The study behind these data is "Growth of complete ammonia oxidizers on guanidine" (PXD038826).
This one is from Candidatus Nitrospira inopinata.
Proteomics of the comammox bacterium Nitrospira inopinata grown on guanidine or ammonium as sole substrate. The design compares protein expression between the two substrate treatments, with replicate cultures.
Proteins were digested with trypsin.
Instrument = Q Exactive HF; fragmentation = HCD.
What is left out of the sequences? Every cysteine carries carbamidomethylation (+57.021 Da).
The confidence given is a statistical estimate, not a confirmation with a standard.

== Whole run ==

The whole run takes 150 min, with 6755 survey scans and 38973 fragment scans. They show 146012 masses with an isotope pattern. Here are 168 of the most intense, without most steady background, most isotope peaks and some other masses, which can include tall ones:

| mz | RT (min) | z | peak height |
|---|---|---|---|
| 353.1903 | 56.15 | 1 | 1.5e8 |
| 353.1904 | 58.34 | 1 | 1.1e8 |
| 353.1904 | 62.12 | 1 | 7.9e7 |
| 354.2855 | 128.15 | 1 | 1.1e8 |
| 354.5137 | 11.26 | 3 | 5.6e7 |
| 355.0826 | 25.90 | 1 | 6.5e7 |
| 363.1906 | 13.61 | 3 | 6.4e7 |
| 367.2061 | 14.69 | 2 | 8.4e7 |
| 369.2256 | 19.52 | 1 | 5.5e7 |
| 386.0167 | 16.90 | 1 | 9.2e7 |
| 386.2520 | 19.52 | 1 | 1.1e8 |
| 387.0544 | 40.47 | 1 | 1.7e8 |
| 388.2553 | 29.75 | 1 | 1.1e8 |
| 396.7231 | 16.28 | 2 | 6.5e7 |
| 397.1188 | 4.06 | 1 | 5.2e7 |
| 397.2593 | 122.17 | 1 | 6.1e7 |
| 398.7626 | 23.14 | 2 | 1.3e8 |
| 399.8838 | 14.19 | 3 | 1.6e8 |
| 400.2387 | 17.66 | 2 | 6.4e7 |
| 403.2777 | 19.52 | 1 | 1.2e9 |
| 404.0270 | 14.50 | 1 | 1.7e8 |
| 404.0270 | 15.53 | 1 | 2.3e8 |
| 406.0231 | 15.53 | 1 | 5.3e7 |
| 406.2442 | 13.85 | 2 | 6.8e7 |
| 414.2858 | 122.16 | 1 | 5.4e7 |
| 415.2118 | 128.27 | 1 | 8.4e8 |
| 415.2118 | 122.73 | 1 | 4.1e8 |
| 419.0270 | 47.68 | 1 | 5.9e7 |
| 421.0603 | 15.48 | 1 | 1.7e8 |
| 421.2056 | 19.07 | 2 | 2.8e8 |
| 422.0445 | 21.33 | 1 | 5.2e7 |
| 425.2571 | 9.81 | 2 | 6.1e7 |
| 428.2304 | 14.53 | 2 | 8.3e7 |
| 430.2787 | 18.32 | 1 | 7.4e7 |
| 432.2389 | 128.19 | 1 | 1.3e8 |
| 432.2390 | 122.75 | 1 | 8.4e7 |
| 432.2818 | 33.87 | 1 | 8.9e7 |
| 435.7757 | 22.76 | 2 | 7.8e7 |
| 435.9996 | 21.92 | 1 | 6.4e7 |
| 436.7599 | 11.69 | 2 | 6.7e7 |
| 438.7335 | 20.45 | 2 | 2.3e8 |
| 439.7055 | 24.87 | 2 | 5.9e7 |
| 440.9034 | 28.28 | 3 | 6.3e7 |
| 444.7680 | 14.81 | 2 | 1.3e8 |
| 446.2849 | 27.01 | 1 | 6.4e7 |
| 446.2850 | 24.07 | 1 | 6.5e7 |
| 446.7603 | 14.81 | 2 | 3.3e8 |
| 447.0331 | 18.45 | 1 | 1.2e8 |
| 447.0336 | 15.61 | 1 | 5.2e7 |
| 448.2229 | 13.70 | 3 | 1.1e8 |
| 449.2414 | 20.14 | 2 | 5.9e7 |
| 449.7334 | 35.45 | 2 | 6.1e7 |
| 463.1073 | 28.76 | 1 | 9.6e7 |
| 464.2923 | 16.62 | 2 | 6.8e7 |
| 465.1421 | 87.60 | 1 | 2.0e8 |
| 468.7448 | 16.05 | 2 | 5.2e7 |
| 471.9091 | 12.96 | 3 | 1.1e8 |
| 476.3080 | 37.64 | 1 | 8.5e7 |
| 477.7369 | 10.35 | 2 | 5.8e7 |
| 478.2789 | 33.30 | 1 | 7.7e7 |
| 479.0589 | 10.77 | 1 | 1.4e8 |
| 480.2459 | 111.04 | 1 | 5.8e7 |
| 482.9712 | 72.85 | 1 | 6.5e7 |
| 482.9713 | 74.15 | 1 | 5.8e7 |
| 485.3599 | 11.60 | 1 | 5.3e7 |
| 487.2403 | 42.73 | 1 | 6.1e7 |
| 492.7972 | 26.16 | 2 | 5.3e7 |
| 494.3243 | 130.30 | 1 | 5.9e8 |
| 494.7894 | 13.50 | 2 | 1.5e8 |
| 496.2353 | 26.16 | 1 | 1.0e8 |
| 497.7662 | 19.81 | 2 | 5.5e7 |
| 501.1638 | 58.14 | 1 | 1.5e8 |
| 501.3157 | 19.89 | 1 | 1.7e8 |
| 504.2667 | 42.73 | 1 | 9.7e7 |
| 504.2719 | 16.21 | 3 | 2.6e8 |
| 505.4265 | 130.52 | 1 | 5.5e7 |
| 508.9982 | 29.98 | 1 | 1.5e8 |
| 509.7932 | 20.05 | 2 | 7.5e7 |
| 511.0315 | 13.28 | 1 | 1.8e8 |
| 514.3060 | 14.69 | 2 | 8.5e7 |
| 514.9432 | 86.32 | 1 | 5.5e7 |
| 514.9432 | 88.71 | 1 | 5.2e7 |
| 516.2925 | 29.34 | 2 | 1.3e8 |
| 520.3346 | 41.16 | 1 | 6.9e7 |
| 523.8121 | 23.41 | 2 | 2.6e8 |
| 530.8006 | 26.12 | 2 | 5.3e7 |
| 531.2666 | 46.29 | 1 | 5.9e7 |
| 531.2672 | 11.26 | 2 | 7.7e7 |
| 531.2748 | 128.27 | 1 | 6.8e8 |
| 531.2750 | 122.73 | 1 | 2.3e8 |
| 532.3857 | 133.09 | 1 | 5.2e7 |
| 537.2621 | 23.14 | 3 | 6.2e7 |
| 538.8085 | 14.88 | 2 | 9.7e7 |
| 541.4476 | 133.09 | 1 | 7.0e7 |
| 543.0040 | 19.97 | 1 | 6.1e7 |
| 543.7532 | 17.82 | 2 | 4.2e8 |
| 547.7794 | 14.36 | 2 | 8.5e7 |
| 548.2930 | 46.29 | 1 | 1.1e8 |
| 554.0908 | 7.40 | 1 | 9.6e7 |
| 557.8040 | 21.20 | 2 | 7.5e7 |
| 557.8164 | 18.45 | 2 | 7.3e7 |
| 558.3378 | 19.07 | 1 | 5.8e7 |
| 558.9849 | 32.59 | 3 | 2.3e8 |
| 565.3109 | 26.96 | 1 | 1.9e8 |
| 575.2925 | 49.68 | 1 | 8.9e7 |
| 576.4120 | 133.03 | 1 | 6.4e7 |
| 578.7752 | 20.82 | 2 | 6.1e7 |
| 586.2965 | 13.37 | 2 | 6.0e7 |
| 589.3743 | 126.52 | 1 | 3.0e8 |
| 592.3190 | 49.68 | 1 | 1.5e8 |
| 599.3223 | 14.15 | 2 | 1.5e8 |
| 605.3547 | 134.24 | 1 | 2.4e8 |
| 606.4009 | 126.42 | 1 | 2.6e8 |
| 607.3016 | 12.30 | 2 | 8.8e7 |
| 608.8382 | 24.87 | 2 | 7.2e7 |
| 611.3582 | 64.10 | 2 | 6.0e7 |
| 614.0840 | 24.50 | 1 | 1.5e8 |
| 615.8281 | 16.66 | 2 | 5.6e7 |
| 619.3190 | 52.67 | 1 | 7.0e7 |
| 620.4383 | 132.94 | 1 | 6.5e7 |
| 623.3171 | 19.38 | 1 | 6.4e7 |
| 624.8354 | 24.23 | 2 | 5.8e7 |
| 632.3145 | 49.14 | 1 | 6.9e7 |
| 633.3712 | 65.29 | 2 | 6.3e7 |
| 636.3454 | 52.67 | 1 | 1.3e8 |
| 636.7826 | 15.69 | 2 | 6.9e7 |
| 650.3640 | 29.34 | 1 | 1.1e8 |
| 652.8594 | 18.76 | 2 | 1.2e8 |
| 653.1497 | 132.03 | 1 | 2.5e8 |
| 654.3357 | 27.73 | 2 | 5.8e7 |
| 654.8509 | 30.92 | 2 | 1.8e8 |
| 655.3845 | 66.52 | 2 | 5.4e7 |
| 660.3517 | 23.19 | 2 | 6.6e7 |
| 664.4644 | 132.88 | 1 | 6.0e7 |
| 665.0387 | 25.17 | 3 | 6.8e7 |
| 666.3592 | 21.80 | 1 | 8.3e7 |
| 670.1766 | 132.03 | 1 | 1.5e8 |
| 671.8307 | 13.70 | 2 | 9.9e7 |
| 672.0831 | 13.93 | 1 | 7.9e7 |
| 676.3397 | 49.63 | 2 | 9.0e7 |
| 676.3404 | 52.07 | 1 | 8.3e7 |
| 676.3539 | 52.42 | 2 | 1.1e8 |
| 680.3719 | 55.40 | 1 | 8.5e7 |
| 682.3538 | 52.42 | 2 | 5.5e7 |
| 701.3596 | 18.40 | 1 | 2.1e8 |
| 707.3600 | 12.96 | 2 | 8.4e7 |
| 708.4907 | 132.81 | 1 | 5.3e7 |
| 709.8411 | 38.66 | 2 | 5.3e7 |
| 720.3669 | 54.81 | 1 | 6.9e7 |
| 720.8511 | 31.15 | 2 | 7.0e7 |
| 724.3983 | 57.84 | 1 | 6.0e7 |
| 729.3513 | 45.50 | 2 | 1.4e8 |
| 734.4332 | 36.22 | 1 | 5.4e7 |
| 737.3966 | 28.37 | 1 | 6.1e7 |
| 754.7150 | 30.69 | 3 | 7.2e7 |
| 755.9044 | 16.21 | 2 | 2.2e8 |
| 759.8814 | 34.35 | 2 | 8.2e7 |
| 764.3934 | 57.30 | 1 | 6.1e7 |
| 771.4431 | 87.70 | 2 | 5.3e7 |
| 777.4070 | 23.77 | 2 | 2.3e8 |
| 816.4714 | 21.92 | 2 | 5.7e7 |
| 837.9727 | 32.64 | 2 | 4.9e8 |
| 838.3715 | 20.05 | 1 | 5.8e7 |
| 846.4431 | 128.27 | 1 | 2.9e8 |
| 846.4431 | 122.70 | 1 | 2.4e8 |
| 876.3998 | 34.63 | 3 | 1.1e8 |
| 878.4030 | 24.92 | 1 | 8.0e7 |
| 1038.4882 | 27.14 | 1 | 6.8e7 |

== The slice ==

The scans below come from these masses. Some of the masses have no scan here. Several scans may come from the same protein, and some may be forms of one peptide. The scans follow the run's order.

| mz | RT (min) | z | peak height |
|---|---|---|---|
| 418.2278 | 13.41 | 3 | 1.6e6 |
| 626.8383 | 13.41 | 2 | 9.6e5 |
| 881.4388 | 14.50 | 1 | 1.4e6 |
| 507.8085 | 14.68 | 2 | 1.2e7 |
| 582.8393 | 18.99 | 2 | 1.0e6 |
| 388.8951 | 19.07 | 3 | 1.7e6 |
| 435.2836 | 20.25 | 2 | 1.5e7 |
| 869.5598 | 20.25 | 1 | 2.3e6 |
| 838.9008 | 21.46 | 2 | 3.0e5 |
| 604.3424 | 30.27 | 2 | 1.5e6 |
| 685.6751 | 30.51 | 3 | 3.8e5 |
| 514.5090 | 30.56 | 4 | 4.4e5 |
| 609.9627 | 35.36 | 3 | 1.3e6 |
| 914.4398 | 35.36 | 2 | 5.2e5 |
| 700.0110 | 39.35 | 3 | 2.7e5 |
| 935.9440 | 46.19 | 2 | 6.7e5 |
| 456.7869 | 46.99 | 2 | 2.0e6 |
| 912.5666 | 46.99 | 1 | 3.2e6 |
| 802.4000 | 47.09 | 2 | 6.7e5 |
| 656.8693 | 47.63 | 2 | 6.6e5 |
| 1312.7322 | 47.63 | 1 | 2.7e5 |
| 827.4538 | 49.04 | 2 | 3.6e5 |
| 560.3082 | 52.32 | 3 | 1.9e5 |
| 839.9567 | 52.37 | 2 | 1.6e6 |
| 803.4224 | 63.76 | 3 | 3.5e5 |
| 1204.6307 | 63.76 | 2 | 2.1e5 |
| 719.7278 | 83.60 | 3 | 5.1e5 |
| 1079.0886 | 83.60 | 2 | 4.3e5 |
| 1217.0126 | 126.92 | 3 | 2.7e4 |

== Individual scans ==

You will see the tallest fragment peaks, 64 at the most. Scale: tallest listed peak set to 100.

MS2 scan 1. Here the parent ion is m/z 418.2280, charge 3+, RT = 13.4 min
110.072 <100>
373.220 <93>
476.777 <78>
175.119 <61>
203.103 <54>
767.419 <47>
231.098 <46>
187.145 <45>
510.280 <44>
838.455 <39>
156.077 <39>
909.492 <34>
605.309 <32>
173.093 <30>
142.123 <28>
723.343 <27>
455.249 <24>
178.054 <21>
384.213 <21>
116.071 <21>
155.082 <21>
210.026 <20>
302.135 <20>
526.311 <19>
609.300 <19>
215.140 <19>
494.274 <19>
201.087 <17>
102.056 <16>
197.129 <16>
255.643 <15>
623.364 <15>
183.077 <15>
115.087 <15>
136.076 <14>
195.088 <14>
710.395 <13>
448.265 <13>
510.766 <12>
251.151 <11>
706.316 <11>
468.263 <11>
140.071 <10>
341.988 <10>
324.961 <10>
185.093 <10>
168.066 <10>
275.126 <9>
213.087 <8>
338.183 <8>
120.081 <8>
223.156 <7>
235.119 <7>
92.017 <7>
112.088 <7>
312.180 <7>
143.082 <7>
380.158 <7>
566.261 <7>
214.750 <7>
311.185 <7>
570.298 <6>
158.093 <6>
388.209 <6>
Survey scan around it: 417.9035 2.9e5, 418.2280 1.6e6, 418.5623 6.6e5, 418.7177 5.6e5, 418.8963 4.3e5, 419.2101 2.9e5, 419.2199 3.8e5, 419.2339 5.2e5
Rank 1: ITEAAGSLHPTR
Reliability: 0.99
Source protein: Phosphodiesterase/alkaline phosphatase D (NITINOP_1902, A0A0S4KUR1, Candidatus Nitrospira)
Fragment matches:
m/z 102.056: Imm-E
m/z 110.072: Imm-H
m/z 112.088: Imm-R-17
m/z 115.087: internal-AA-28
m/z 143.082: internal-AA
m/z 158.093: y1-17
m/z 173.093: internal-EA-28
m/z 175.119: y1
m/z 183.077: internal-EA-18
m/z 187.145: a2
m/z 197.129: b2-18
m/z 201.087: internal-EA
m/z 203.103: internal-TE-28
m/z 213.087: internal-TE-18
m/z 215.140: b2
m/z 223.156: internal-LH-28
m/z 231.098: internal-TE
m/z 235.119: internal-HP
m/z 251.151: internal-LH
m/z 255.643: y4^2
m/z 302.135: internal-TEA
m/z 338.183: internal-SLH
m/z 373.220: y3
m/z 384.213: y7^2
m/z 455.249: y9^2
m/z 510.280: y4
m/z 510.766: y10-18^2
m/z 570.298: y11^2
m/z 623.364: y5
m/z 710.395: y6
m/z 767.419: y7
m/z 838.455: y8
m/z 909.492: y9

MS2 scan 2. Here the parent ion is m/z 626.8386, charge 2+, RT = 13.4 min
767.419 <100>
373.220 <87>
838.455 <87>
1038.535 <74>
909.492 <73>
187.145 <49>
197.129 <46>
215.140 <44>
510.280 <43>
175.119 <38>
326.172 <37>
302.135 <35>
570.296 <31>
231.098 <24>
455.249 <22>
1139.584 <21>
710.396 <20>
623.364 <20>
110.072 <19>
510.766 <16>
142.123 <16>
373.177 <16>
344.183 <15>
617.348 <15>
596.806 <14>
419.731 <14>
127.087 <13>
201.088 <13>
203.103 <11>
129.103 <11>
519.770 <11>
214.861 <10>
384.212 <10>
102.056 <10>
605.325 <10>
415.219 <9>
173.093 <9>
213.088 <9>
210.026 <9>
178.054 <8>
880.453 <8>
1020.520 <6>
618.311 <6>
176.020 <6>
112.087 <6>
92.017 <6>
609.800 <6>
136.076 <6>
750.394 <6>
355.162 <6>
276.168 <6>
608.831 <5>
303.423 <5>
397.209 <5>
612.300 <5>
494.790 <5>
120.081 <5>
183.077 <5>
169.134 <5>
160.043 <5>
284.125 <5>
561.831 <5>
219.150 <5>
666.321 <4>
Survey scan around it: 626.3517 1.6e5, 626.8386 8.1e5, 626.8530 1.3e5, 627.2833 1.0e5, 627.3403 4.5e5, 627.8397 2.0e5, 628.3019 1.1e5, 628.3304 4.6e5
The same neutral mass as scan 1, at another charge and at about the same time. Recurring here: that scan's y5, y6, y7, y7^2, y8, y9, y9^2 and y11^2.
Rank 1: ITEAAGSLHPTR
Reliability: 0.99
Source protein: Phosphodiesterase/alkaline phosphatase D (NITINOP_1902, A0A0S4KUR1, Candidatus Nitrospira)
Fragment matches:
m/z 102.056: Imm-E
m/z 110.072: Imm-H
m/z 112.087: Imm-R-17
m/z 173.093: internal-EA-28
m/z 175.119: y1
m/z 183.077: internal-EA-18
m/z 187.145: a2
m/z 197.129: b2-18
m/z 201.088: internal-EA
m/z 203.103: internal-TE-28
m/z 213.088: internal-TE-18
m/z 215.140: b2
m/z 231.098: internal-TE
m/z 276.168: y2
m/z 284.125: internal-TEA-18
m/z 302.135: internal-TEA
m/z 326.172: b3-18
m/z 344.183: b3
m/z 373.220: y3
m/z 384.212: y7^2
m/z 397.209: b4-18
m/z 415.219: b4
m/z 419.731: y8^2
m/z 455.249: y9^2
m/z 510.280: y4
m/z 510.766: y10-18^2
m/z 519.770: y10^2
m/z 570.296: y11^2
m/z 612.300: b7-18
m/z 623.364: y5
m/z 710.396: y6
m/z 750.394: y7-17
m/z 767.419: y7
m/z 838.455: y8
m/z 880.453: b9
m/z 909.492: y9
m/z 1020.520: y10-18
m/z 1038.535: y10
m/z 1139.584: y11

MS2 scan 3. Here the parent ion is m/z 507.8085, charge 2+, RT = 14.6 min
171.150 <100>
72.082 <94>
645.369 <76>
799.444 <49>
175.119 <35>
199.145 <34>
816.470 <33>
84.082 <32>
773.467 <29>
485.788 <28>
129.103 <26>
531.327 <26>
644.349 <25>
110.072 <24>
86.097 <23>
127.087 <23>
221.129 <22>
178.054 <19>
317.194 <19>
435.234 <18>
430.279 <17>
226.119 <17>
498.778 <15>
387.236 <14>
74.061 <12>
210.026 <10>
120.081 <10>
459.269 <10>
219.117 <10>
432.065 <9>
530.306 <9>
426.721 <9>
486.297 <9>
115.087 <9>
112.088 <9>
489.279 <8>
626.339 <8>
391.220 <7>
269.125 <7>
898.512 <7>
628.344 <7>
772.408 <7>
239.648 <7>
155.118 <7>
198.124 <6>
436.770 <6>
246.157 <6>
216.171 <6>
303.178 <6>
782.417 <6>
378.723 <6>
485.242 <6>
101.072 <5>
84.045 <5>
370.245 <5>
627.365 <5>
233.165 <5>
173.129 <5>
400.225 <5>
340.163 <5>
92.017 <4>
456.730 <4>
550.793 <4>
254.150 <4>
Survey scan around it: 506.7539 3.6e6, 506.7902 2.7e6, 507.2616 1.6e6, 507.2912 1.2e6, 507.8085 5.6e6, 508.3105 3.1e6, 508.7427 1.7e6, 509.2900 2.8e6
Rank 1: VVK[+43.0058]NTLAAR
Reliability: 0.70
Not ruled out: [+43.0058]-VVKNTLAAR (prob. 0.20)
Source protein: Multifunctional fusion protein (rplJL, A0A0S4KU30, Candidatus Nitrospira)
Fragment matches for the leading candidate:
m/z 72.082: Imm-V
m/z 74.061: Imm-T
m/z 86.097: Imm-L/I
m/z 112.088: Imm-R-17
m/z 171.150: a2
m/z 175.119: y1
m/z 199.145: b2
m/z 246.157: y2
m/z 317.194: y3
m/z 370.245: b3
m/z 400.225: y7-17^2
m/z 430.279: y4
m/z 531.327: y5
m/z 627.365: y6-18
m/z 628.344: y6-17
m/z 645.369: y6
m/z 799.444: y7-17
m/z 816.470: y7
m/z 898.512: y8-17

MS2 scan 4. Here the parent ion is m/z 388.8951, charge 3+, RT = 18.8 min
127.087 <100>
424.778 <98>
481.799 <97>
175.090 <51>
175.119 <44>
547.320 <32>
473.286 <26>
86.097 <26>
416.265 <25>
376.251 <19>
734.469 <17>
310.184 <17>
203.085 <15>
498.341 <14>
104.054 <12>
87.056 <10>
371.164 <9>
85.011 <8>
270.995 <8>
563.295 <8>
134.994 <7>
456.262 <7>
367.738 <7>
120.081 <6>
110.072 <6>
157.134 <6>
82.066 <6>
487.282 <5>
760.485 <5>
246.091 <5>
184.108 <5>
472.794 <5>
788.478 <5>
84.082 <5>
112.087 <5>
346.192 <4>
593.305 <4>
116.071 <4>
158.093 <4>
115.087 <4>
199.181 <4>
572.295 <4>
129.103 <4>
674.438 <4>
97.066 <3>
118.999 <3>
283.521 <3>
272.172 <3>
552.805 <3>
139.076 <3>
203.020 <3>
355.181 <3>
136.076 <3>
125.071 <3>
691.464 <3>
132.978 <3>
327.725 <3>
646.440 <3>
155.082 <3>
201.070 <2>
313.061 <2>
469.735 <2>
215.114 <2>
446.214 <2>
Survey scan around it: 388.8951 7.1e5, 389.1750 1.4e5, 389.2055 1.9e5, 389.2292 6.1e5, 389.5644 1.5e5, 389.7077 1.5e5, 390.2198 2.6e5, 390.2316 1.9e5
Rank 1: AMNPPRPLIR
Reliability: 0.99
Source protein: Haem-binding uptake Tiki superfamily ChaN domain-containing protein (NITINOP_0884, A0A0S4KN31, Candidatus Nitrospira)
Fragment matches:
m/z 86.097: Imm-L/I
m/z 87.056: Imm-N
m/z 104.054: Imm-M
m/z 112.087: Imm-R-17
m/z 158.093: y1-17
m/z 175.090: a2
m/z 175.119: y1
m/z 203.085: b2
m/z 246.091: internal-MN
m/z 283.521: y7^3
m/z 327.725: y5^2
m/z 367.738: y6-17^2
m/z 376.251: y6^2
m/z 416.265: y7-17^2
m/z 424.778: y7^2
m/z 473.286: y8-17^2
m/z 481.799: y8^2
m/z 498.341: y4
m/z 547.320: y9^2
m/z 674.438: internal-PPRPLI
m/z 734.469: y6-17

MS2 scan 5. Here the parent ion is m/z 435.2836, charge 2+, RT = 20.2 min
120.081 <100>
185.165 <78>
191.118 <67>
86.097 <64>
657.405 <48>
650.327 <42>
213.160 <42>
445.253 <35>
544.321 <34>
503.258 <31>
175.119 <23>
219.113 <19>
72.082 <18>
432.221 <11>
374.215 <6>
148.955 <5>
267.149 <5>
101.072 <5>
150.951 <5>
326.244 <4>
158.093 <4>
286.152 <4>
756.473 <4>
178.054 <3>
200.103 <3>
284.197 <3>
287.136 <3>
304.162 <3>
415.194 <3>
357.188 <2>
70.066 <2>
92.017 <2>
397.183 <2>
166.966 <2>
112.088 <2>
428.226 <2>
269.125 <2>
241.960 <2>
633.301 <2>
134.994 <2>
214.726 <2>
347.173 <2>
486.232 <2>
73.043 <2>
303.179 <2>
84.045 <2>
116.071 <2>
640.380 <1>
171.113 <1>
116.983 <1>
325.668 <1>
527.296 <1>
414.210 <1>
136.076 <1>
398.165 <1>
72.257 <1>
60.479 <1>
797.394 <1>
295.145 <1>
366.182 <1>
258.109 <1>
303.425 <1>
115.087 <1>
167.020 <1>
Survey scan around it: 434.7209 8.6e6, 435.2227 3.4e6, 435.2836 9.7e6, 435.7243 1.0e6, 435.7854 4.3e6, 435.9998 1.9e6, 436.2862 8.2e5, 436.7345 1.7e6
Rank 1: LVIVAAQR
Reliability: 0.99
Source protein: DNA-directed RNA polymerase subunit omega (rpoZ, A0A0S4KZ79, Candidatus Nitrospira)
Fragment matches:
m/z 72.082: Imm-V
m/z 84.045: Imm-Q-17
m/z 86.097: Imm-L/I
m/z 101.072: Imm-Q
m/z 112.088: Imm-R-17
m/z 158.093: y1-17
m/z 171.113: internal-VA
m/z 175.119: y1
m/z 185.165: a2
m/z 200.103: internal-AQ
m/z 213.160: b2
m/z 284.197: internal-IVA
m/z 286.152: y2-17
m/z 303.179: y2
m/z 326.244: b3
m/z 357.188: y3-17
m/z 374.215: y3
m/z 428.226: y4-17
m/z 445.253: y4
m/z 527.296: y5-17
m/z 544.321: y5
m/z 640.380: y6-17
m/z 657.405: y6
m/z 756.473: y7

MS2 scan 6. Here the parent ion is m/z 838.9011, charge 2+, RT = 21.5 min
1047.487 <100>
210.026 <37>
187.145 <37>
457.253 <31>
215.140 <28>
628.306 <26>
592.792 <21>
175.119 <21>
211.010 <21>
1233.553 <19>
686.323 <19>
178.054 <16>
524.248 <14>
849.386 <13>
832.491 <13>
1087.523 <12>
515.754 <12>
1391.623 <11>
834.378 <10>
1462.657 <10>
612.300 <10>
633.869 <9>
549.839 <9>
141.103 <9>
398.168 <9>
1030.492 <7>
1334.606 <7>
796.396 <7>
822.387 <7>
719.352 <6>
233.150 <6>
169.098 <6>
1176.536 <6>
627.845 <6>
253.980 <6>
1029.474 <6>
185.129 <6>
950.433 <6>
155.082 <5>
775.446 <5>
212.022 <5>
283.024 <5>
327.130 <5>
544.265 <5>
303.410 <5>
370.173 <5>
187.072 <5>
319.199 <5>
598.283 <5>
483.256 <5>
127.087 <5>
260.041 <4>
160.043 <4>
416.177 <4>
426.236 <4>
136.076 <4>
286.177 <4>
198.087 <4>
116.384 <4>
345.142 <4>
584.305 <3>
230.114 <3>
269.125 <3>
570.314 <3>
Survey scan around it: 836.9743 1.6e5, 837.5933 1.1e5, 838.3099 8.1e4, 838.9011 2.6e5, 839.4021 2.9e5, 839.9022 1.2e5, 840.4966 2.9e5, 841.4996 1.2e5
Rank 1: TLAGTGEPTYGGDGGPAR
Reliability: 0.99
Source protein: Teneurin NHL domain-containing protein (NITINOP_0097, A0A0S4KKW7, Candidatus Nitrospira)
Fragment matches:
m/z 127.087: internal-GP-28
m/z 136.076: Imm-Y
m/z 141.103: internal-PA-28
m/z 155.082: internal-GP
m/z 169.098: internal-PA
m/z 175.119: y1
m/z 185.129: internal-LA
m/z 187.072: internal-GE
m/z 187.145: a2
m/z 215.140: b2
m/z 230.114: internal-AGT
m/z 286.177: b3
m/z 327.130: internal-DGGP
m/z 345.142: internal-GTGE
m/z 426.236: b5-18
m/z 457.253: y5
m/z 483.256: b6-18
m/z 524.248: y11^2
m/z 612.300: b7-18
m/z 686.323: y8
m/z 849.386: y9
m/z 950.433: y10
m/z 1029.474: y11-18
m/z 1030.492: b11-18
m/z 1047.487: y11
m/z 1176.536: y12
m/z 1233.553: y13
m/z 1391.623: y15
m/z 1462.657: y16

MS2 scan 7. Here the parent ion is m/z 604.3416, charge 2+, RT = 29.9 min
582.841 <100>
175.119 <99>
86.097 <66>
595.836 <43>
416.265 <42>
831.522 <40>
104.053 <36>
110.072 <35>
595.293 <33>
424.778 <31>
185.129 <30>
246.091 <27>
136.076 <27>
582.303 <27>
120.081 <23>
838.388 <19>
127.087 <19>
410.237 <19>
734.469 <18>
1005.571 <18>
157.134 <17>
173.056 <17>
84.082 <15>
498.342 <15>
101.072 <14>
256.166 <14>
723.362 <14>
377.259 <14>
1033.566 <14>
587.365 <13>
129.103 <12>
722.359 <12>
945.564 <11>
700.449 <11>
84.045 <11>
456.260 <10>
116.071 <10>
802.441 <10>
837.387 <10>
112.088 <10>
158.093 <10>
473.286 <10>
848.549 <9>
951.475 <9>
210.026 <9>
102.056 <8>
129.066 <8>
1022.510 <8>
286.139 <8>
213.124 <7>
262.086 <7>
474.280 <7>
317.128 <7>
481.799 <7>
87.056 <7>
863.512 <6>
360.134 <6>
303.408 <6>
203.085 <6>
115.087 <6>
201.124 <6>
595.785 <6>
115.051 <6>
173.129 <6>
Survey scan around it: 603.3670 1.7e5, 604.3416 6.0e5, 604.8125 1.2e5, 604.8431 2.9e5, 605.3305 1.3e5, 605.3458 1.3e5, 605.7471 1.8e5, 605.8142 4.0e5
Against scan 4, this peptide measures about 43.01 Da heavier. Shared peaks include that scan's y1, y4, y7^2 and y8^2. Moved by the same mass: that scan's b2 to 246.091.
Rank 1: [+43.0058]-AMNPPRPLIR
Reliability: 0.80
Source protein: Haem-binding uptake Tiki superfamily ChaN domain-containing protein (NITINOP_0884, A0A0S4KN31, Candidatus Nitrospira), if the peptide is right
Fragment matches:
m/z 86.097: Imm-L/I
m/z 87.056: a1
m/z 104.053: Imm-M
m/z 112.088: Imm-R-17
m/z 115.051: b1
m/z 158.093: y1-17
m/z 175.119: y1
m/z 246.091: b2
m/z 360.134: b3
m/z 416.265: y7-17^2
m/z 424.778: y7^2
m/z 473.286: y8-17^2
m/z 481.799: y8^2
m/z 498.342: y4
m/z 734.469: y6-17
m/z 831.522: y7-17
m/z 848.549: y7
m/z 945.564: y8-17
m/z 1005.571: a9
m/z 1033.566: b9

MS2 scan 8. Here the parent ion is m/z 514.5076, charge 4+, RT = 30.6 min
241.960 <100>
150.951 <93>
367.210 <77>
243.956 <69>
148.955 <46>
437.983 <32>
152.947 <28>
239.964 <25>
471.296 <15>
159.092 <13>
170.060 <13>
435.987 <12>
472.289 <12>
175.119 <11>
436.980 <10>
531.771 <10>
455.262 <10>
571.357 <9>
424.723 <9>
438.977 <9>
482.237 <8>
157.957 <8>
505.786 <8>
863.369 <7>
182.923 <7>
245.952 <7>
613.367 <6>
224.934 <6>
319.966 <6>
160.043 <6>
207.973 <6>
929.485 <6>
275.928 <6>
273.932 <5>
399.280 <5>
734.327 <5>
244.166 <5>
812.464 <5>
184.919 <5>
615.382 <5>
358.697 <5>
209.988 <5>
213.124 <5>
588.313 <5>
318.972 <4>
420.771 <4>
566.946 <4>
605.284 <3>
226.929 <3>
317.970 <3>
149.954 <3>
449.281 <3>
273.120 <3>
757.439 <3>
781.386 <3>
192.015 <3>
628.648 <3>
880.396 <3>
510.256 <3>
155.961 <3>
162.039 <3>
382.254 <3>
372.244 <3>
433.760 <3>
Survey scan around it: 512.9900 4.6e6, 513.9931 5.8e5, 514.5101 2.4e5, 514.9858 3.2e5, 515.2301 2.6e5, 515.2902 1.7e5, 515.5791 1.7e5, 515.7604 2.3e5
Rank 1: WGLHQEEIVDDPAYRAR
Reliability: 0.99
Source protein: Haem-binding uptake Tiki superfamily ChaN domain-containing protein (NITINOP_0884, A0A0S4KN31, Candidatus Nitrospira)
Fragment matches:
m/z 159.092: Imm-W
m/z 175.119: y1
m/z 358.697: y6-17^2
m/z 367.210: y6^2
m/z 424.723: y7^2
m/z 482.237: y8^2
m/z 510.256: parent-17^4
m/z 531.771: y9^2
m/z 566.946: y14^3
m/z 588.313: y10^2
m/z 605.284: b5-17
m/z 734.327: b6-17
m/z 781.386: y13^2
m/z 863.369: b7-17
m/z 880.396: b7

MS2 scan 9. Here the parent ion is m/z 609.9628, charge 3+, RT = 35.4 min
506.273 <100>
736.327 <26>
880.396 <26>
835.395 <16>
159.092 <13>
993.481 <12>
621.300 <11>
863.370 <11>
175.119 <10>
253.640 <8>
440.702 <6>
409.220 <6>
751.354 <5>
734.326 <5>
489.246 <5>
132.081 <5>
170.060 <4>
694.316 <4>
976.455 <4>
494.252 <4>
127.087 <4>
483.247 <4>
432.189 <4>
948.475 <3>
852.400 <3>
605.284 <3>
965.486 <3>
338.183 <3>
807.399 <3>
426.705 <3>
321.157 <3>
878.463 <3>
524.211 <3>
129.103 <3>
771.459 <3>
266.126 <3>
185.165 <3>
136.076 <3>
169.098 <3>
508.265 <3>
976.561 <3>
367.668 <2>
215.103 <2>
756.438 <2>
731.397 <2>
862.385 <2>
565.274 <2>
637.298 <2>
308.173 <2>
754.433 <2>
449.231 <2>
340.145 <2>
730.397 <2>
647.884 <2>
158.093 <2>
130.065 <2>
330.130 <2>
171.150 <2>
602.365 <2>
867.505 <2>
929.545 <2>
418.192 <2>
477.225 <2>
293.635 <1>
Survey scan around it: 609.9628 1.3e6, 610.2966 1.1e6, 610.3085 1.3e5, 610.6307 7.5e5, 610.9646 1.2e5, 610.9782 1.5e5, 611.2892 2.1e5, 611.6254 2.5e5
Relative to scan 8, the neutral mass is about 227.13 Da lighter. Recurring here: scan 8's b7 and y1. Shifted by that mass, divided by the ion's charge: scan 8's y6^2 to 253.640 (y4^2 here).
Rank 1: WGLHQEEIVDDPAYR
Reliability: 0.99
Source protein: Haem-binding uptake Tiki superfamily ChaN domain-containing protein (NITINOP_0884, A0A0S4KN31, Candidatus Nitrospira)
Fragment matches:
m/z 136.076: Imm-Y
m/z 158.093: y1-17
m/z 159.092: Imm-W
m/z 169.098: internal-PA
m/z 175.119: y1
m/z 215.103: internal-VD
m/z 253.640: y4^2
m/z 266.126: internal-HQ
m/z 308.173: internal-GLH
m/z 321.157: y2-17
m/z 330.130: internal-VDD
m/z 338.183: y2
m/z 367.668: b6-17^2
m/z 409.220: y3
m/z 432.189: b7-17^2
m/z 440.702: b7^2
m/z 489.246: y4-17
m/z 494.252: b4
m/z 506.273: y4
m/z 524.211: internal-HQEE
m/z 605.284: b5-17
m/z 621.300: y5
m/z 734.326: b6-17
m/z 736.327: y6
m/z 751.354: b6
m/z 835.395: y7
m/z 852.400: a7
m/z 862.385: b7-18
m/z 863.370: b7-17
m/z 880.396: b7
m/z 948.475: y8
m/z 965.486: a8
m/z 976.455: b8-17
m/z 993.481: b8

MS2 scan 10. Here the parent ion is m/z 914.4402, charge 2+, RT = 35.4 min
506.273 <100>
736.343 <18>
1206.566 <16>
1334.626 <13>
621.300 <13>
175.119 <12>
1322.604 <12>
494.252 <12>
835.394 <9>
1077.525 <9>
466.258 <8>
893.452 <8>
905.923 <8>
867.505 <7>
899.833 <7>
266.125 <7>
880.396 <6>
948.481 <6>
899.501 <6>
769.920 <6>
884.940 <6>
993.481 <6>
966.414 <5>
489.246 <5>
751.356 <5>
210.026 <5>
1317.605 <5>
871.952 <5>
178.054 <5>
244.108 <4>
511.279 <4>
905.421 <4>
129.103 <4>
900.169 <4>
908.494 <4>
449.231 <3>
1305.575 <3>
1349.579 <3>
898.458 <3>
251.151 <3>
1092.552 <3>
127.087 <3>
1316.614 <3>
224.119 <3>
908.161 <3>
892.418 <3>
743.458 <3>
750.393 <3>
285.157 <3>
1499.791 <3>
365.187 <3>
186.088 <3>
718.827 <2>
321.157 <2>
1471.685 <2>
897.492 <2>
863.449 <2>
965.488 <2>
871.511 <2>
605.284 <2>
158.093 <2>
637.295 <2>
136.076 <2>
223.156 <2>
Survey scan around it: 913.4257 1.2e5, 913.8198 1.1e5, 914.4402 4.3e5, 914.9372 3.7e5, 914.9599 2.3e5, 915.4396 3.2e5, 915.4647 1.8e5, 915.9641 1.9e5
Same neutral mass as scan 9, at another charge and at about the same time. Shared peaks include that scan's b6, b7, b8, y1, y4, y5, y7 and y8.
Rank 1: WGLHQEEIVDDPAYR
Reliability: 0.99
Source protein: Haem-binding uptake Tiki superfamily ChaN domain-containing protein (NITINOP_0884, A0A0S4KN31, Candidatus Nitrospira)
Fragment matches:
m/z 136.076: Imm-Y
m/z 158.093: y1-17
m/z 175.119: y1
m/z 223.156: internal-LH-28
m/z 244.108: b2
m/z 251.151: internal-LH
m/z 266.125: internal-HQ
m/z 321.157: y2-17
m/z 466.258: a4
m/z 489.246: y4-17
m/z 494.252: b4
m/z 506.273: y4
m/z 605.284: b5-17
m/z 621.300: y5
m/z 736.343: y12^2
m/z 751.356: b6
m/z 835.394: y7
m/z 880.396: b7
m/z 905.923: parent-17^2
m/z 948.481: y8
m/z 965.488: a8
m/z 993.481: b8
m/z 1077.525: y9
m/z 1092.552: b9
m/z 1206.566: y10
m/z 1305.575: b11-17
m/z 1316.614: y11-18
m/z 1317.605: y11-17
m/z 1322.604: b11
m/z 1334.626: y11
m/z 1471.685: y12

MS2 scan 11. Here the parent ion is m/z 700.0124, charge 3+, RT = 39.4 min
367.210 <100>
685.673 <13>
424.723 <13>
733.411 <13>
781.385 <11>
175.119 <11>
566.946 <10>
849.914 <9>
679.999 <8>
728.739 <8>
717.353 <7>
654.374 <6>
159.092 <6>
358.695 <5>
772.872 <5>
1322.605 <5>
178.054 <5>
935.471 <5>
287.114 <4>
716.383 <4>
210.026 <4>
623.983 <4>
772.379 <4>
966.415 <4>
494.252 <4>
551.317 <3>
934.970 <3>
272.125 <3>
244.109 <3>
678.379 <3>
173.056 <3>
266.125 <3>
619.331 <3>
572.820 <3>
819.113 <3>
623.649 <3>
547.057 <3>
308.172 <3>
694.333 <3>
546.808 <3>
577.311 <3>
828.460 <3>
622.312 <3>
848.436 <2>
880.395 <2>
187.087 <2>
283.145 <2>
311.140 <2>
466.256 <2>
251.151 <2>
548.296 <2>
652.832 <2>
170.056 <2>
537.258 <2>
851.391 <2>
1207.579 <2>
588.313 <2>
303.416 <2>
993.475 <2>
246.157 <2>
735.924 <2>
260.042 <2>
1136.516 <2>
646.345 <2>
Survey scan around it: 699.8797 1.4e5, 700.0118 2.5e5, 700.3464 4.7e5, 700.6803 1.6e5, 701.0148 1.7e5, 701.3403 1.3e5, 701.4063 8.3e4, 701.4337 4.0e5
Compared with scan 8, the neutral mass is about 43.01 Da heavier. Recurring here: scan 8's y1, y6^2, y7^2, y10^2, y13^2 and y14^3.
Rank 1: [+43.0058]-WGLHQEEIVDDPAYRAR
Reliability: 0.90
Source protein: Haem-binding uptake Tiki superfamily ChaN domain-containing protein (NITINOP_0884, A0A0S4KN31, Candidatus Nitrospira)
Fragment matches:
m/z 159.092: Imm-W
m/z 175.119: y1
m/z 246.157: y2
m/z 251.151: internal-LH
m/z 266.125: internal-HQ
m/z 287.114: b2
m/z 308.172: internal-GLH
m/z 358.695: y6-17^2
m/z 367.210: y6^2
m/z 424.723: y7^2
m/z 537.258: b4
m/z 548.296: y4-17
m/z 566.946: y14^3
m/z 588.313: y10^2
m/z 619.331: y5-17
m/z 623.649: y16^3
m/z 623.983: y16^3 iso1
m/z 652.832: y11^2
m/z 694.333: parent-17^3
m/z 716.383: y6-17
m/z 717.353: y12^2
m/z 733.411: y6
m/z 772.379: y13-18^2
m/z 772.872: y13-17^2
m/z 781.385: y13^2
m/z 848.436: y7
m/z 849.914: y14^2
m/z 934.970: y16^2
m/z 935.471: y16^2 iso1

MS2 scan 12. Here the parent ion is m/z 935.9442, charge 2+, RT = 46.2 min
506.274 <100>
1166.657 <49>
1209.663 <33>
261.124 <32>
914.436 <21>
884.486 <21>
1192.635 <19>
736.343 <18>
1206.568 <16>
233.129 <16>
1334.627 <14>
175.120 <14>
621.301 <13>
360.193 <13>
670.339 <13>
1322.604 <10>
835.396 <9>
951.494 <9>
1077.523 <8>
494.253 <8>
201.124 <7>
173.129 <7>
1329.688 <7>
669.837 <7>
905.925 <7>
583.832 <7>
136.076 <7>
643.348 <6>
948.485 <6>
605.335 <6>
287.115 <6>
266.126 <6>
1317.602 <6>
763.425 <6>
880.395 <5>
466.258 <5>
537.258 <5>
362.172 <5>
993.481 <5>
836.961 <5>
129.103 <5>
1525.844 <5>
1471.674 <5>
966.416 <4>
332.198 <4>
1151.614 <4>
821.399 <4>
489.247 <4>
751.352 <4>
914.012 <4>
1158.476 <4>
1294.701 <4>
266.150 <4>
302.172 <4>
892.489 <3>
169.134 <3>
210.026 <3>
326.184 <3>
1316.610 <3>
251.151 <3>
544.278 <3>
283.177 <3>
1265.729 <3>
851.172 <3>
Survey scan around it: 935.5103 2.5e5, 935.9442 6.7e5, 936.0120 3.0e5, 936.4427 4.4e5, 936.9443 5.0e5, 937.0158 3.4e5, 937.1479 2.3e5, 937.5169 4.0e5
Relative to scan 9, the neutral mass is about 43.01 Da heavier. Shared peaks include scan 9's y1, y4, y5, y7 and y8. Shifted by that mass: scan 9's b4 to 537.258.
Rank 1: [+43.0058]-WGLHQEEIVDDPAYR
Reliability: 0.90
Source protein: Haem-binding uptake Tiki superfamily ChaN domain-containing protein (NITINOP_0884, A0A0S4KN31, Candidatus Nitrospira)
Fragment matches:
m/z 136.076: Imm-Y
m/z 175.120: y1
m/z 287.115: b2
m/z 489.247: y4-17
m/z 506.274: y4
m/z 537.258: b4
m/z 621.301: y5
m/z 736.343: y12^2
m/z 821.399: y14^2
m/z 835.396: y7
m/z 948.485: y8
m/z 1077.523: y9
m/z 1206.568: y10
m/z 1316.610: y11-18
m/z 1317.602: y11-17
m/z 1334.627: y11
m/z 1471.674: y12

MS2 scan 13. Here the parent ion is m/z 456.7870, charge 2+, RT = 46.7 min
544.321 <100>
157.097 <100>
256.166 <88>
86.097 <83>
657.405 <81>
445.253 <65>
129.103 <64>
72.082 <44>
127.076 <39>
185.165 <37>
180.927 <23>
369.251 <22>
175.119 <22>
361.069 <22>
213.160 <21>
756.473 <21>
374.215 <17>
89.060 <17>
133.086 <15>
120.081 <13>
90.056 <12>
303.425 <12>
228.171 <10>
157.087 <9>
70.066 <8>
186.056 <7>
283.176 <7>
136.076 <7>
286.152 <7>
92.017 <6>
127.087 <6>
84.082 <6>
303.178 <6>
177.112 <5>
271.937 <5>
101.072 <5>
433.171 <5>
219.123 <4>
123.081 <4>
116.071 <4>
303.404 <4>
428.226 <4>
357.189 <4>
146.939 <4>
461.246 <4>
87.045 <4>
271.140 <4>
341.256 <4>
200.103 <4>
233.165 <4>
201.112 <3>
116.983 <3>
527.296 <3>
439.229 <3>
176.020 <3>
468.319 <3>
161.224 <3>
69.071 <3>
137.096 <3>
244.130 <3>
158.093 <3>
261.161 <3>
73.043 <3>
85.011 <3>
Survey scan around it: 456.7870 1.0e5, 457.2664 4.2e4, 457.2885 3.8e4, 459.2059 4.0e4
Compared with scan 5, the neutral mass is about 43.01 Da heavier. The peaks in common include scan 5's y1, y2, y3, y4, y5, y6 and y7. Moved by the same mass: scan 5's b2 to 256.166, b3 to 369.251.
Rank 1: [+43.0058]-LVIVAAQR
Reliability: 0.90
Source protein: DNA-directed RNA polymerase subunit omega (rpoZ, A0A0S4KZ79, Candidatus Nitrospira)
Fragment matches:
m/z 72.082: Imm-V
m/z 86.097: Imm-L/I
m/z 101.072: Imm-Q
m/z 129.103: a1
m/z 157.097: b1
m/z 158.093: y1-17
m/z 175.119: y1
m/z 185.165: internal-VI-28
m/z 200.103: internal-AQ
m/z 213.160: internal-VI
m/z 228.171: a2
m/z 256.166: b2
m/z 271.140: internal-AAQ
m/z 286.152: y2-17
m/z 303.178: y2
m/z 341.256: a3
m/z 357.189: y3-17
m/z 369.251: b3
m/z 374.215: y3
m/z 428.226: y4-17
m/z 445.253: y4
m/z 468.319: b4
m/z 527.296: y5-17
m/z 544.321: y5
m/z 657.405: y6
m/z 756.473: y7

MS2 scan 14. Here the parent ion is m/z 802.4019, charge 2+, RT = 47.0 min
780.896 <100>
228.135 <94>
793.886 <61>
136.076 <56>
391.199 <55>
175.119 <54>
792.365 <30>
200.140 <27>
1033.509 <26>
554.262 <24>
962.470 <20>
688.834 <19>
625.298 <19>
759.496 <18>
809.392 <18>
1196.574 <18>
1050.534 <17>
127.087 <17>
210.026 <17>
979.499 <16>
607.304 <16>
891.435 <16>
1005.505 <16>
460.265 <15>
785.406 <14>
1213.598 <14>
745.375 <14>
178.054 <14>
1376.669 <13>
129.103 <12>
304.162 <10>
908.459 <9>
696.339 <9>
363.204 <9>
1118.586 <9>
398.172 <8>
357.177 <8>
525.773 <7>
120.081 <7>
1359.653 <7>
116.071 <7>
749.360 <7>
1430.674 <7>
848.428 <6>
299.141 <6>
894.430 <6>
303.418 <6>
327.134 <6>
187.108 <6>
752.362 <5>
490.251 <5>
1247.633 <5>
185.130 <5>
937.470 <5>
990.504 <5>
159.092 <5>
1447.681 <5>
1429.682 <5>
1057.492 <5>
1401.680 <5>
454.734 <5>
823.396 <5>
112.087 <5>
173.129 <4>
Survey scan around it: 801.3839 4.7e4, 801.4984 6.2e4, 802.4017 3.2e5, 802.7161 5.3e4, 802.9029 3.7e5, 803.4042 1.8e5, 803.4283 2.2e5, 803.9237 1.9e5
Rank 1: NLEELGYGLRDPEV
Reliability: 0.90
Source protein: site-specific DNA-methyltransferase (adenine-specific) (NITINOP_2850, A0A0S4KXA7, Candidatus Nitrospira)
Fragment matches:
m/z 112.087: Imm-R-17
m/z 136.076: Imm-Y
m/z 200.140: a2
m/z 228.135: b2
m/z 357.177: b3
m/z 391.199: internal-LGYG
m/z 688.834: y12^2
m/z 745.375: y13^2
m/z 785.406: y7
m/z 793.886: parent-17^2
m/z 1005.505: y9
m/z 1118.586: y10
m/z 1247.633: y11
m/z 1359.653: y12-17
m/z 1376.669: y12

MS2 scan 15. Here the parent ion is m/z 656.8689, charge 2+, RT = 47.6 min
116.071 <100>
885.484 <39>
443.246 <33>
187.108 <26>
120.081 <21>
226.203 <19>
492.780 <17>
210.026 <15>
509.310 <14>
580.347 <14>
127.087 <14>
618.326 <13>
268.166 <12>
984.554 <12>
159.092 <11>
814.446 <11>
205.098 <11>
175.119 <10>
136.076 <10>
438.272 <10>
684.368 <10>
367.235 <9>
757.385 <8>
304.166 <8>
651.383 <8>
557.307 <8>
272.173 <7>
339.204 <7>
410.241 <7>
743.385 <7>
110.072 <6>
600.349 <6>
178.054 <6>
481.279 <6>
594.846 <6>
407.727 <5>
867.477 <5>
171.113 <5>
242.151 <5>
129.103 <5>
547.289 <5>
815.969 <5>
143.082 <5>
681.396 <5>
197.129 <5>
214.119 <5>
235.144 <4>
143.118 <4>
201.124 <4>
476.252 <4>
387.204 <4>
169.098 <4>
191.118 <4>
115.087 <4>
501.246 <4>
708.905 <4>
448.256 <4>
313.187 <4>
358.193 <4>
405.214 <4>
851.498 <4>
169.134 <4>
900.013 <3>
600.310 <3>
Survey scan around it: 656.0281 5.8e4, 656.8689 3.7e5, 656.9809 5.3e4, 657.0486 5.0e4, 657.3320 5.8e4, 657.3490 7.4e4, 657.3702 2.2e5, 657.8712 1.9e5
Rank 1: FGVTAAAPVAVAAAP
Reliability: 0.99
Source protein: Multifunctional fusion protein (rplJL, A0A0S4KU30, Candidatus Nitrospira)
Fragment matches:
m/z 115.087: internal-AA-28
m/z 116.071: y1
m/z 120.081: Imm-F
m/z 143.082: internal-AA
m/z 143.118: internal-VA-28
m/z 169.098: y2-18
m/z 169.134: internal-PV-28
m/z 171.113: internal-VA
m/z 187.108: y2
m/z 197.129: internal-PV
m/z 201.124: internal-VT
m/z 205.098: b2
m/z 214.119: internal-AAA
m/z 242.151: internal-AVA
m/z 268.166: internal-APV
m/z 304.166: b3
m/z 313.187: internal-AVAA
m/z 339.204: internal-AAPV
m/z 367.235: internal-PVAV
m/z 387.204: b4-18
m/z 405.214: b4
m/z 438.272: internal-PVAVA
m/z 448.256: a5
m/z 476.252: b5
m/z 509.310: internal-PVAVAA
m/z 547.289: b6
m/z 600.310: b7-18
m/z 618.326: b7
m/z 814.446: b9
m/z 867.477: b10-18
m/z 885.484: b10
m/z 984.554: b11

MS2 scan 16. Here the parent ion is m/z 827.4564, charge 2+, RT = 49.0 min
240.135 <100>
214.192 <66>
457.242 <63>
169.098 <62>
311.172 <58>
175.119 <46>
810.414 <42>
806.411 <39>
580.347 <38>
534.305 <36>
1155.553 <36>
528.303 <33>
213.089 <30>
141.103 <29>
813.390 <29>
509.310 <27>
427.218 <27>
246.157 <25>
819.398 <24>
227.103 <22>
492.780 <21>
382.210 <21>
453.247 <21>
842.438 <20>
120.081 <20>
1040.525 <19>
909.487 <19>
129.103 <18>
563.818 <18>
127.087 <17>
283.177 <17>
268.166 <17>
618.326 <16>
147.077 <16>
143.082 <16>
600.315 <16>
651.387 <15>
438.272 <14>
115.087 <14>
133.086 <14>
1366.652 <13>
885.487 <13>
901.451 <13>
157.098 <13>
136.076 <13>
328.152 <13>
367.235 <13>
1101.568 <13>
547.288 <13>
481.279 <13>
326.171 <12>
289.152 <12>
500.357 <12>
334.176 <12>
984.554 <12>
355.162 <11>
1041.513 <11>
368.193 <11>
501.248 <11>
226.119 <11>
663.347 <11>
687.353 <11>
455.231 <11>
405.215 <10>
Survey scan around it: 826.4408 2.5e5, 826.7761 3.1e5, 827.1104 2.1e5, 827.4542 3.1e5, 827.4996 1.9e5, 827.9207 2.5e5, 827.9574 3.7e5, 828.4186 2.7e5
Against scan 15, the neutral mass is about 341.17 Da heavier. Recurring here: scan 15's b4, b6, b7, b10 and b11. Shifted by that mass: scan 15's y1 to 457.242 (y6 here).
Rank 1: FGVTAAAPVAVAAAPAAAGA
Reliability: 0.90
Source protein: Multifunctional fusion protein (rplJL, A0A0S4KU30, Candidatus Nitrospira)
Fragment matches:
m/z 120.081: Imm-F
m/z 147.077: y2
m/z 289.152: y4
m/z 405.215: b4
m/z 457.242: y6
m/z 547.288: b6
m/z 600.315: b7-18
m/z 618.326: b7
m/z 885.487: b10
m/z 984.554: b11

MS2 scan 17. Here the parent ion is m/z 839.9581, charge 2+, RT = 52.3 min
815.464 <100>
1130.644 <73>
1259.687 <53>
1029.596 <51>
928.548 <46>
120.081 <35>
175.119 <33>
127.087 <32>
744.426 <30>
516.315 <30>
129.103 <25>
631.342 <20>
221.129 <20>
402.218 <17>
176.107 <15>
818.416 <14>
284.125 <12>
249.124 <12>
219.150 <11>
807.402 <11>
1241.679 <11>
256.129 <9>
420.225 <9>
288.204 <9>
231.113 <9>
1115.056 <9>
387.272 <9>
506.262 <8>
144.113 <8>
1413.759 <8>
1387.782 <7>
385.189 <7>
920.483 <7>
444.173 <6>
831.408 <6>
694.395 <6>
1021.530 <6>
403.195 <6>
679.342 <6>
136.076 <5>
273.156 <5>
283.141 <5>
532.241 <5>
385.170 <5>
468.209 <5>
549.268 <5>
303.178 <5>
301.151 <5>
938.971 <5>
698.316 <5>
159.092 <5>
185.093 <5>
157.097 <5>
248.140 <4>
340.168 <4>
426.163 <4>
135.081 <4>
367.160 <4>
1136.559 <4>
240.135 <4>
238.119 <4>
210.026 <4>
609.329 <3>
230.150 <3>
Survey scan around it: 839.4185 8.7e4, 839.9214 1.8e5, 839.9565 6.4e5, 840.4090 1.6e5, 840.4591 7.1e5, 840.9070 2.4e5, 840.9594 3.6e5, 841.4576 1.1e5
Rank 1: FTK[+43.0058]ETTIALDEVLR
Reliability: 0.90
Source protein: DNA-directed RNA polymerase subunit omega (rpoZ, A0A0S4KZ79, Candidatus Nitrospira)
Fragment matches:
m/z 120.081: Imm-F
m/z 175.119: y1
m/z 221.129: a2
m/z 231.113: b2-18
m/z 249.124: b2
m/z 273.156: internal-TK[+43.0058]
m/z 283.141: internal-K[+43.0058]E-18
m/z 288.204: y2
m/z 301.151: internal-K[+43.0058]E
m/z 387.272: y3
m/z 402.218: b3-18
m/z 403.195: b3-17
m/z 420.225: b3
m/z 516.315: y4
m/z 532.241: b4-17
m/z 549.268: b4
m/z 631.342: y5
m/z 744.426: y6
m/z 815.464: y7
m/z 928.548: y8
m/z 1029.596: y9
m/z 1130.644: y10
m/z 1241.679: y11-18
m/z 1259.687: y11
m/z 1413.759: y12-17

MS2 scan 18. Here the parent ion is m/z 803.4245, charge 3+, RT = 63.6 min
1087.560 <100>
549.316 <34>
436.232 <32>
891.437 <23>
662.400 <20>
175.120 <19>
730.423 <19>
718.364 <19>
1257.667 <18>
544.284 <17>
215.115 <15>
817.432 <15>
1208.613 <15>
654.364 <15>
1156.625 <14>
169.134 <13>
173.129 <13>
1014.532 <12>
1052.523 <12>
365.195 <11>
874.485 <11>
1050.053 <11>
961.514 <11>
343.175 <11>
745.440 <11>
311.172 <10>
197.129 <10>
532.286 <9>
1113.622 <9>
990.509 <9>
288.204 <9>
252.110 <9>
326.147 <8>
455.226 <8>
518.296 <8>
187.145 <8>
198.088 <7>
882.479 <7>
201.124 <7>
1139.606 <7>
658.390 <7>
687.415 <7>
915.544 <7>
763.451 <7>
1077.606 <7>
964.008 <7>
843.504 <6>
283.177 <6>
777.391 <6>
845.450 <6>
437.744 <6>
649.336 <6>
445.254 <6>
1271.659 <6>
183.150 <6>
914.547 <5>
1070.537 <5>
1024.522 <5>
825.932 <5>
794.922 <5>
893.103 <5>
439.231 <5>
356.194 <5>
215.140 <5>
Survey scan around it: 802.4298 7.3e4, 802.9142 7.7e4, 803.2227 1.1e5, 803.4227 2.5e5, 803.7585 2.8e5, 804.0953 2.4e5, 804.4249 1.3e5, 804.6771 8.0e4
Rank 1: [+43.0058]-AHLAILTECVGLPVNQMTELR
Reliability: 0.85
Source protein: Multifunctional fusion protein (rplJL, A0A0S4KU30, Candidatus Nitrospira)
Fragment matches:
m/z 169.134: internal-PV-28
m/z 175.120: y1
m/z 187.145: internal-LT-28
m/z 197.129: internal-PV
m/z 215.140: internal-LT
m/z 252.110: b2
m/z 288.204: y2
m/z 311.172: internal-PVN
m/z 365.195: b3
m/z 436.232: b4
m/z 437.744: b8-18^2
m/z 439.231: internal-PVNQ
m/z 518.296: y4
m/z 544.284: y9^2
m/z 549.316: b5
m/z 649.336: y5
m/z 662.400: b6
m/z 745.440: b7-18
m/z 763.451: b7
m/z 777.391: y6
m/z 874.485: b8-18
m/z 891.437: y7
m/z 990.509: y8
m/z 1024.522: a9
m/z 1052.523: b9
m/z 1070.537: y9-17
m/z 1087.560: y9
m/z 1208.613: b11
m/z 1257.667: y11

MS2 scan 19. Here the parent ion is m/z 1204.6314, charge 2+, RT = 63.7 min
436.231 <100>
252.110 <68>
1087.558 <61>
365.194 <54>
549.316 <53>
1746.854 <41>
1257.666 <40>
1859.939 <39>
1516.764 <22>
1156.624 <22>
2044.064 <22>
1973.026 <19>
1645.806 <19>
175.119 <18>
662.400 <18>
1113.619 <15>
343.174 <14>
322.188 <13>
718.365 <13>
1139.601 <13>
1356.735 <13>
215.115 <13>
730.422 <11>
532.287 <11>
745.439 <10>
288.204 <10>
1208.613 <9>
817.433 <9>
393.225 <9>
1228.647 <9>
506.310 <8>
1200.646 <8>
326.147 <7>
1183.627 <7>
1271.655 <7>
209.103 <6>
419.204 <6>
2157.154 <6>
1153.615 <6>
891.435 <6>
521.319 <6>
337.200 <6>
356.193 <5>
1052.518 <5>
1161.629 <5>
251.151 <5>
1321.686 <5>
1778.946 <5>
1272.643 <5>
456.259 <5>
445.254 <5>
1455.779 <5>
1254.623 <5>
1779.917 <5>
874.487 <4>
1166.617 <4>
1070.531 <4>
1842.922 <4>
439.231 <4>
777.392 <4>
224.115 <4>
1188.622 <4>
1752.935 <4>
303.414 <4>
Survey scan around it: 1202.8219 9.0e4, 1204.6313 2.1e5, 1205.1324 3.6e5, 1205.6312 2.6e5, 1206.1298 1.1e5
Same neutral mass as scan 18, in a different charge state and at about the same time. Shared peaks include that scan's b9, b11, y1, y2, y6, y7, y9 and y11.
Rank 1: [+43.0058]-AHLAILTECVGLPVNQMTELR
Reliability: 0.90
Source protein: Multifunctional fusion protein (rplJL, A0A0S4KU30, Candidatus Nitrospira)
Fragment matches:
m/z 175.119: y1
m/z 224.115: a2
m/z 251.151: internal-HL
m/z 252.110: b2
m/z 288.204: y2
m/z 322.188: internal-HLA
m/z 337.200: a3
m/z 365.194: b3
m/z 436.231: b4
m/z 439.231: internal-PVNQ
m/z 521.319: a5
m/z 549.316: b5
m/z 662.400: b6
m/z 745.439: b7-18
m/z 777.392: y6
m/z 874.487: b8-18
m/z 891.435: y7
m/z 1052.518: b9
m/z 1070.531: y9-17
m/z 1087.558: y9
m/z 1183.627: y10-17
m/z 1200.646: y10
m/z 1208.613: b11
m/z 1257.666: y11
m/z 1321.686: b12
m/z 1356.735: y12
m/z 1516.764: y13
m/z 1645.806: y14
m/z 1746.854: y15
m/z 1842.922: y16-17
m/z 1859.939: y16
m/z 1973.026: y17
m/z 2044.064: y18
m/z 2157.154: y19

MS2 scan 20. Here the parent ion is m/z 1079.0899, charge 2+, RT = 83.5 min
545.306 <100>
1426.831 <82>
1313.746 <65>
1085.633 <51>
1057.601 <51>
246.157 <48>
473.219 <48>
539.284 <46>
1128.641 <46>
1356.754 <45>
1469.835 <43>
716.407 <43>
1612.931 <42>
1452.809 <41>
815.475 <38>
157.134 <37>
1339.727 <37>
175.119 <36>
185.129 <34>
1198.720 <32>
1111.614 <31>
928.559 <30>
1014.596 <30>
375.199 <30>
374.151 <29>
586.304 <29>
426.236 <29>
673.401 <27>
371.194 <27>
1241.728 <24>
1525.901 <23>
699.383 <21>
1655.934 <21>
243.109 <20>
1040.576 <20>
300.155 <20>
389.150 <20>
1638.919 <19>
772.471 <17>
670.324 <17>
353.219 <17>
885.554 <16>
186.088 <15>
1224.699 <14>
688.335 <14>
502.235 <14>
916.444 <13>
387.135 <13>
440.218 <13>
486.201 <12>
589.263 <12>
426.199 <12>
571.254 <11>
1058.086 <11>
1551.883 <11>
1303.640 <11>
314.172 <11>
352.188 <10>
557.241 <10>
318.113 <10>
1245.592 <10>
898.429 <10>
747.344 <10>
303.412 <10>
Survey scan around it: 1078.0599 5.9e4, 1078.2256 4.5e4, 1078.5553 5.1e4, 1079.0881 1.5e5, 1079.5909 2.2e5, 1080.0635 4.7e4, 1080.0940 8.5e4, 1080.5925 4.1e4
Rank 1: AIEGMSVLDLAELVK[+43.0058]GLEAR
Reliability: 0.90
Source protein: Multifunctional fusion protein (rplJL, A0A0S4KU30, Candidatus Nitrospira)
Fragment matches:
m/z 157.134: a2
m/z 175.119: y1
m/z 185.129: b2
m/z 246.157: y2
m/z 300.155: internal-IEG
m/z 314.172: b3
m/z 318.113: internal-EGM
m/z 371.194: b4
m/z 375.199: y3
m/z 502.235: b5
m/z 545.306: y5
m/z 571.254: b6-18
m/z 589.263: b6
m/z 670.324: b7-18
m/z 688.335: b7
m/z 699.383: y6-17
m/z 716.407: y6
m/z 815.475: y7
m/z 898.429: b9-18
m/z 916.444: b9
m/z 928.559: y8
m/z 1040.576: y9-17
m/z 1057.601: y9
m/z 1111.614: y10-17
m/z 1128.641: y10
m/z 1224.699: y11-17
m/z 1241.728: y11
m/z 1339.727: y12-17
m/z 1356.754: y12
m/z 1452.809: y13-17
m/z 1469.835: y13
m/z 1551.883: y14-17
m/z 1638.919: y15-17
m/z 1655.934: y15

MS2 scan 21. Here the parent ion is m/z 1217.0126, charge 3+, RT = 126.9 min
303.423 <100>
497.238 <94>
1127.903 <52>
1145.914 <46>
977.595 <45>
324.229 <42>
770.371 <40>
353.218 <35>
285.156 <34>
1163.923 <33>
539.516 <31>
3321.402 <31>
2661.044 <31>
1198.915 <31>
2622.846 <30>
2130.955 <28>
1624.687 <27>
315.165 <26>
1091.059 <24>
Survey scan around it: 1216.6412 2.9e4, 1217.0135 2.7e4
Rank 1: no confident match

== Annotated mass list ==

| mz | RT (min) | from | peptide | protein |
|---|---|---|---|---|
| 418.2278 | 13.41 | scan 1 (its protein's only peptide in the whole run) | ITEAAGSLHPTR | Phosphodiesterase/alkaline phosphatase D (A0A0S4KUR1) (rests on one peptide) |
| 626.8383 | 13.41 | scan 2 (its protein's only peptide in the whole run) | ITEAAGSLHPTR | Phosphodiesterase/alkaline phosphatase D (A0A0S4KUR1) (rests on one peptide) |
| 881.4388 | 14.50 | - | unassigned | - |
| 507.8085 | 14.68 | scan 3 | VVK[+43.0058]NTLAAR (site uncertain) | rplJL |
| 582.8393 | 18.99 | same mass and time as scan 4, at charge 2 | AMNPPRPLIR | Haem-binding uptake Tiki superfamily ChaN domain-containing protein (A0A0S4KN31) |
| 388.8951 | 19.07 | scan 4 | AMNPPRPLIR | Haem-binding uptake Tiki superfamily ChaN domain-containing protein (A0A0S4KN31) |
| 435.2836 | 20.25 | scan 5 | LVIVAAQR | rpoZ |
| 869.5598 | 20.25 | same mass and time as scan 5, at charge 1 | LVIVAAQR | rpoZ |
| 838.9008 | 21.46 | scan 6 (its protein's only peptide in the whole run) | TLAGTGEPTYGGDGGPAR | Teneurin NHL domain-containing protein (A0A0S4KKW7) (rests on one peptide) |
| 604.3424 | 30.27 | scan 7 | [+43.0058]-AMNPPRPLIR (uncertain) | Haem-binding uptake Tiki superfamily ChaN domain-containing protein (A0A0S4KN31), if the peptide is right |
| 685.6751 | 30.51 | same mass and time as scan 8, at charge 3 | WGLHQEEIVDDPAYRAR | Haem-binding uptake Tiki superfamily ChaN domain-containing protein (A0A0S4KN31) |
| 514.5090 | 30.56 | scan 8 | WGLHQEEIVDDPAYRAR | Haem-binding uptake Tiki superfamily ChaN domain-containing protein (A0A0S4KN31) |
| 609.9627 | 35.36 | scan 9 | WGLHQEEIVDDPAYR | Haem-binding uptake Tiki superfamily ChaN domain-containing protein (A0A0S4KN31) |
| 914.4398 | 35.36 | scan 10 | WGLHQEEIVDDPAYR | Haem-binding uptake Tiki superfamily ChaN domain-containing protein (A0A0S4KN31) |
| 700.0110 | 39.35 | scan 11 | [+43.0058]-WGLHQEEIVDDPAYRAR | Haem-binding uptake Tiki superfamily ChaN domain-containing protein (A0A0S4KN31) |
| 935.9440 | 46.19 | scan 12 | [+43.0058]-WGLHQEEIVDDPAYR | Haem-binding uptake Tiki superfamily ChaN domain-containing protein (A0A0S4KN31) |
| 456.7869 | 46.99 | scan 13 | [+43.0058]-LVIVAAQR | rpoZ |
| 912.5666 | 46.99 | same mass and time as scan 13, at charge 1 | [+43.0058]-LVIVAAQR | rpoZ |
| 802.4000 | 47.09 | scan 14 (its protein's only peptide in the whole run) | NLEELGYGLRDPEV | site-specific DNA-methyltransferase (adenine-specific) (A0A0S4KXA7) (rests on one peptide) |
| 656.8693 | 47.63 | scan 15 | FGVTAAAPVAVAAAP | rplJL |
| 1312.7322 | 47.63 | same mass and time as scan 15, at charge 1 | FGVTAAAPVAVAAAP | rplJL |
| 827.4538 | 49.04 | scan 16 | FGVTAAAPVAVAAAPAAAGA | rplJL |
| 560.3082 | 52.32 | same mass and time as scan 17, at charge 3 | FTK[+43.0058]ETTIALDEVLR | rpoZ |
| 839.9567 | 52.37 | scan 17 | FTK[+43.0058]ETTIALDEVLR | rpoZ |
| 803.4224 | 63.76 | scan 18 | [+43.0058]-AHLAILTECVGLPVNQMTELR | rplJL |
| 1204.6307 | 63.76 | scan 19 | [+43.0058]-AHLAILTECVGLPVNQMTELR | rplJL |
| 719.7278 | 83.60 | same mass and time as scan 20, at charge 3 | AIEGMSVLDLAELVK[+43.0058]GLEAR | rplJL |
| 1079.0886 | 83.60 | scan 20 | AIEGMSVLDLAELVK[+43.0058]GLEAR | rplJL |
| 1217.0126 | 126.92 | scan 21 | unassigned | - |

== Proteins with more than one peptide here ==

- Scans 3, 15, 16, 18, 19 and 20: 5 peptides of Multifunctional fusion protein (rplJL, A0A0S4KU30, Candidatus Nitrospira). These scans cover residues 20-40, 52-60 and 194-233 of its 311 residues.
- Scans 4, 8, 9, 10, 11 and 12: 3 peptides of Haem-binding uptake Tiki superfamily ChaN domain-containing protein (NITINOP_0884, A0A0S4KN31, Candidatus Nitrospira). These scans cover residues 169-178 and 197-213 of its 338 residues. Scan 7 may belong here too.
- Scans 5, 13 and 17: 2 peptides of DNA-directed RNA polymerase subunit omega (rpoZ, A0A0S4KZ79, Candidatus Nitrospira). These scans cover residues 22-29 and 45-58 of its 119 residues.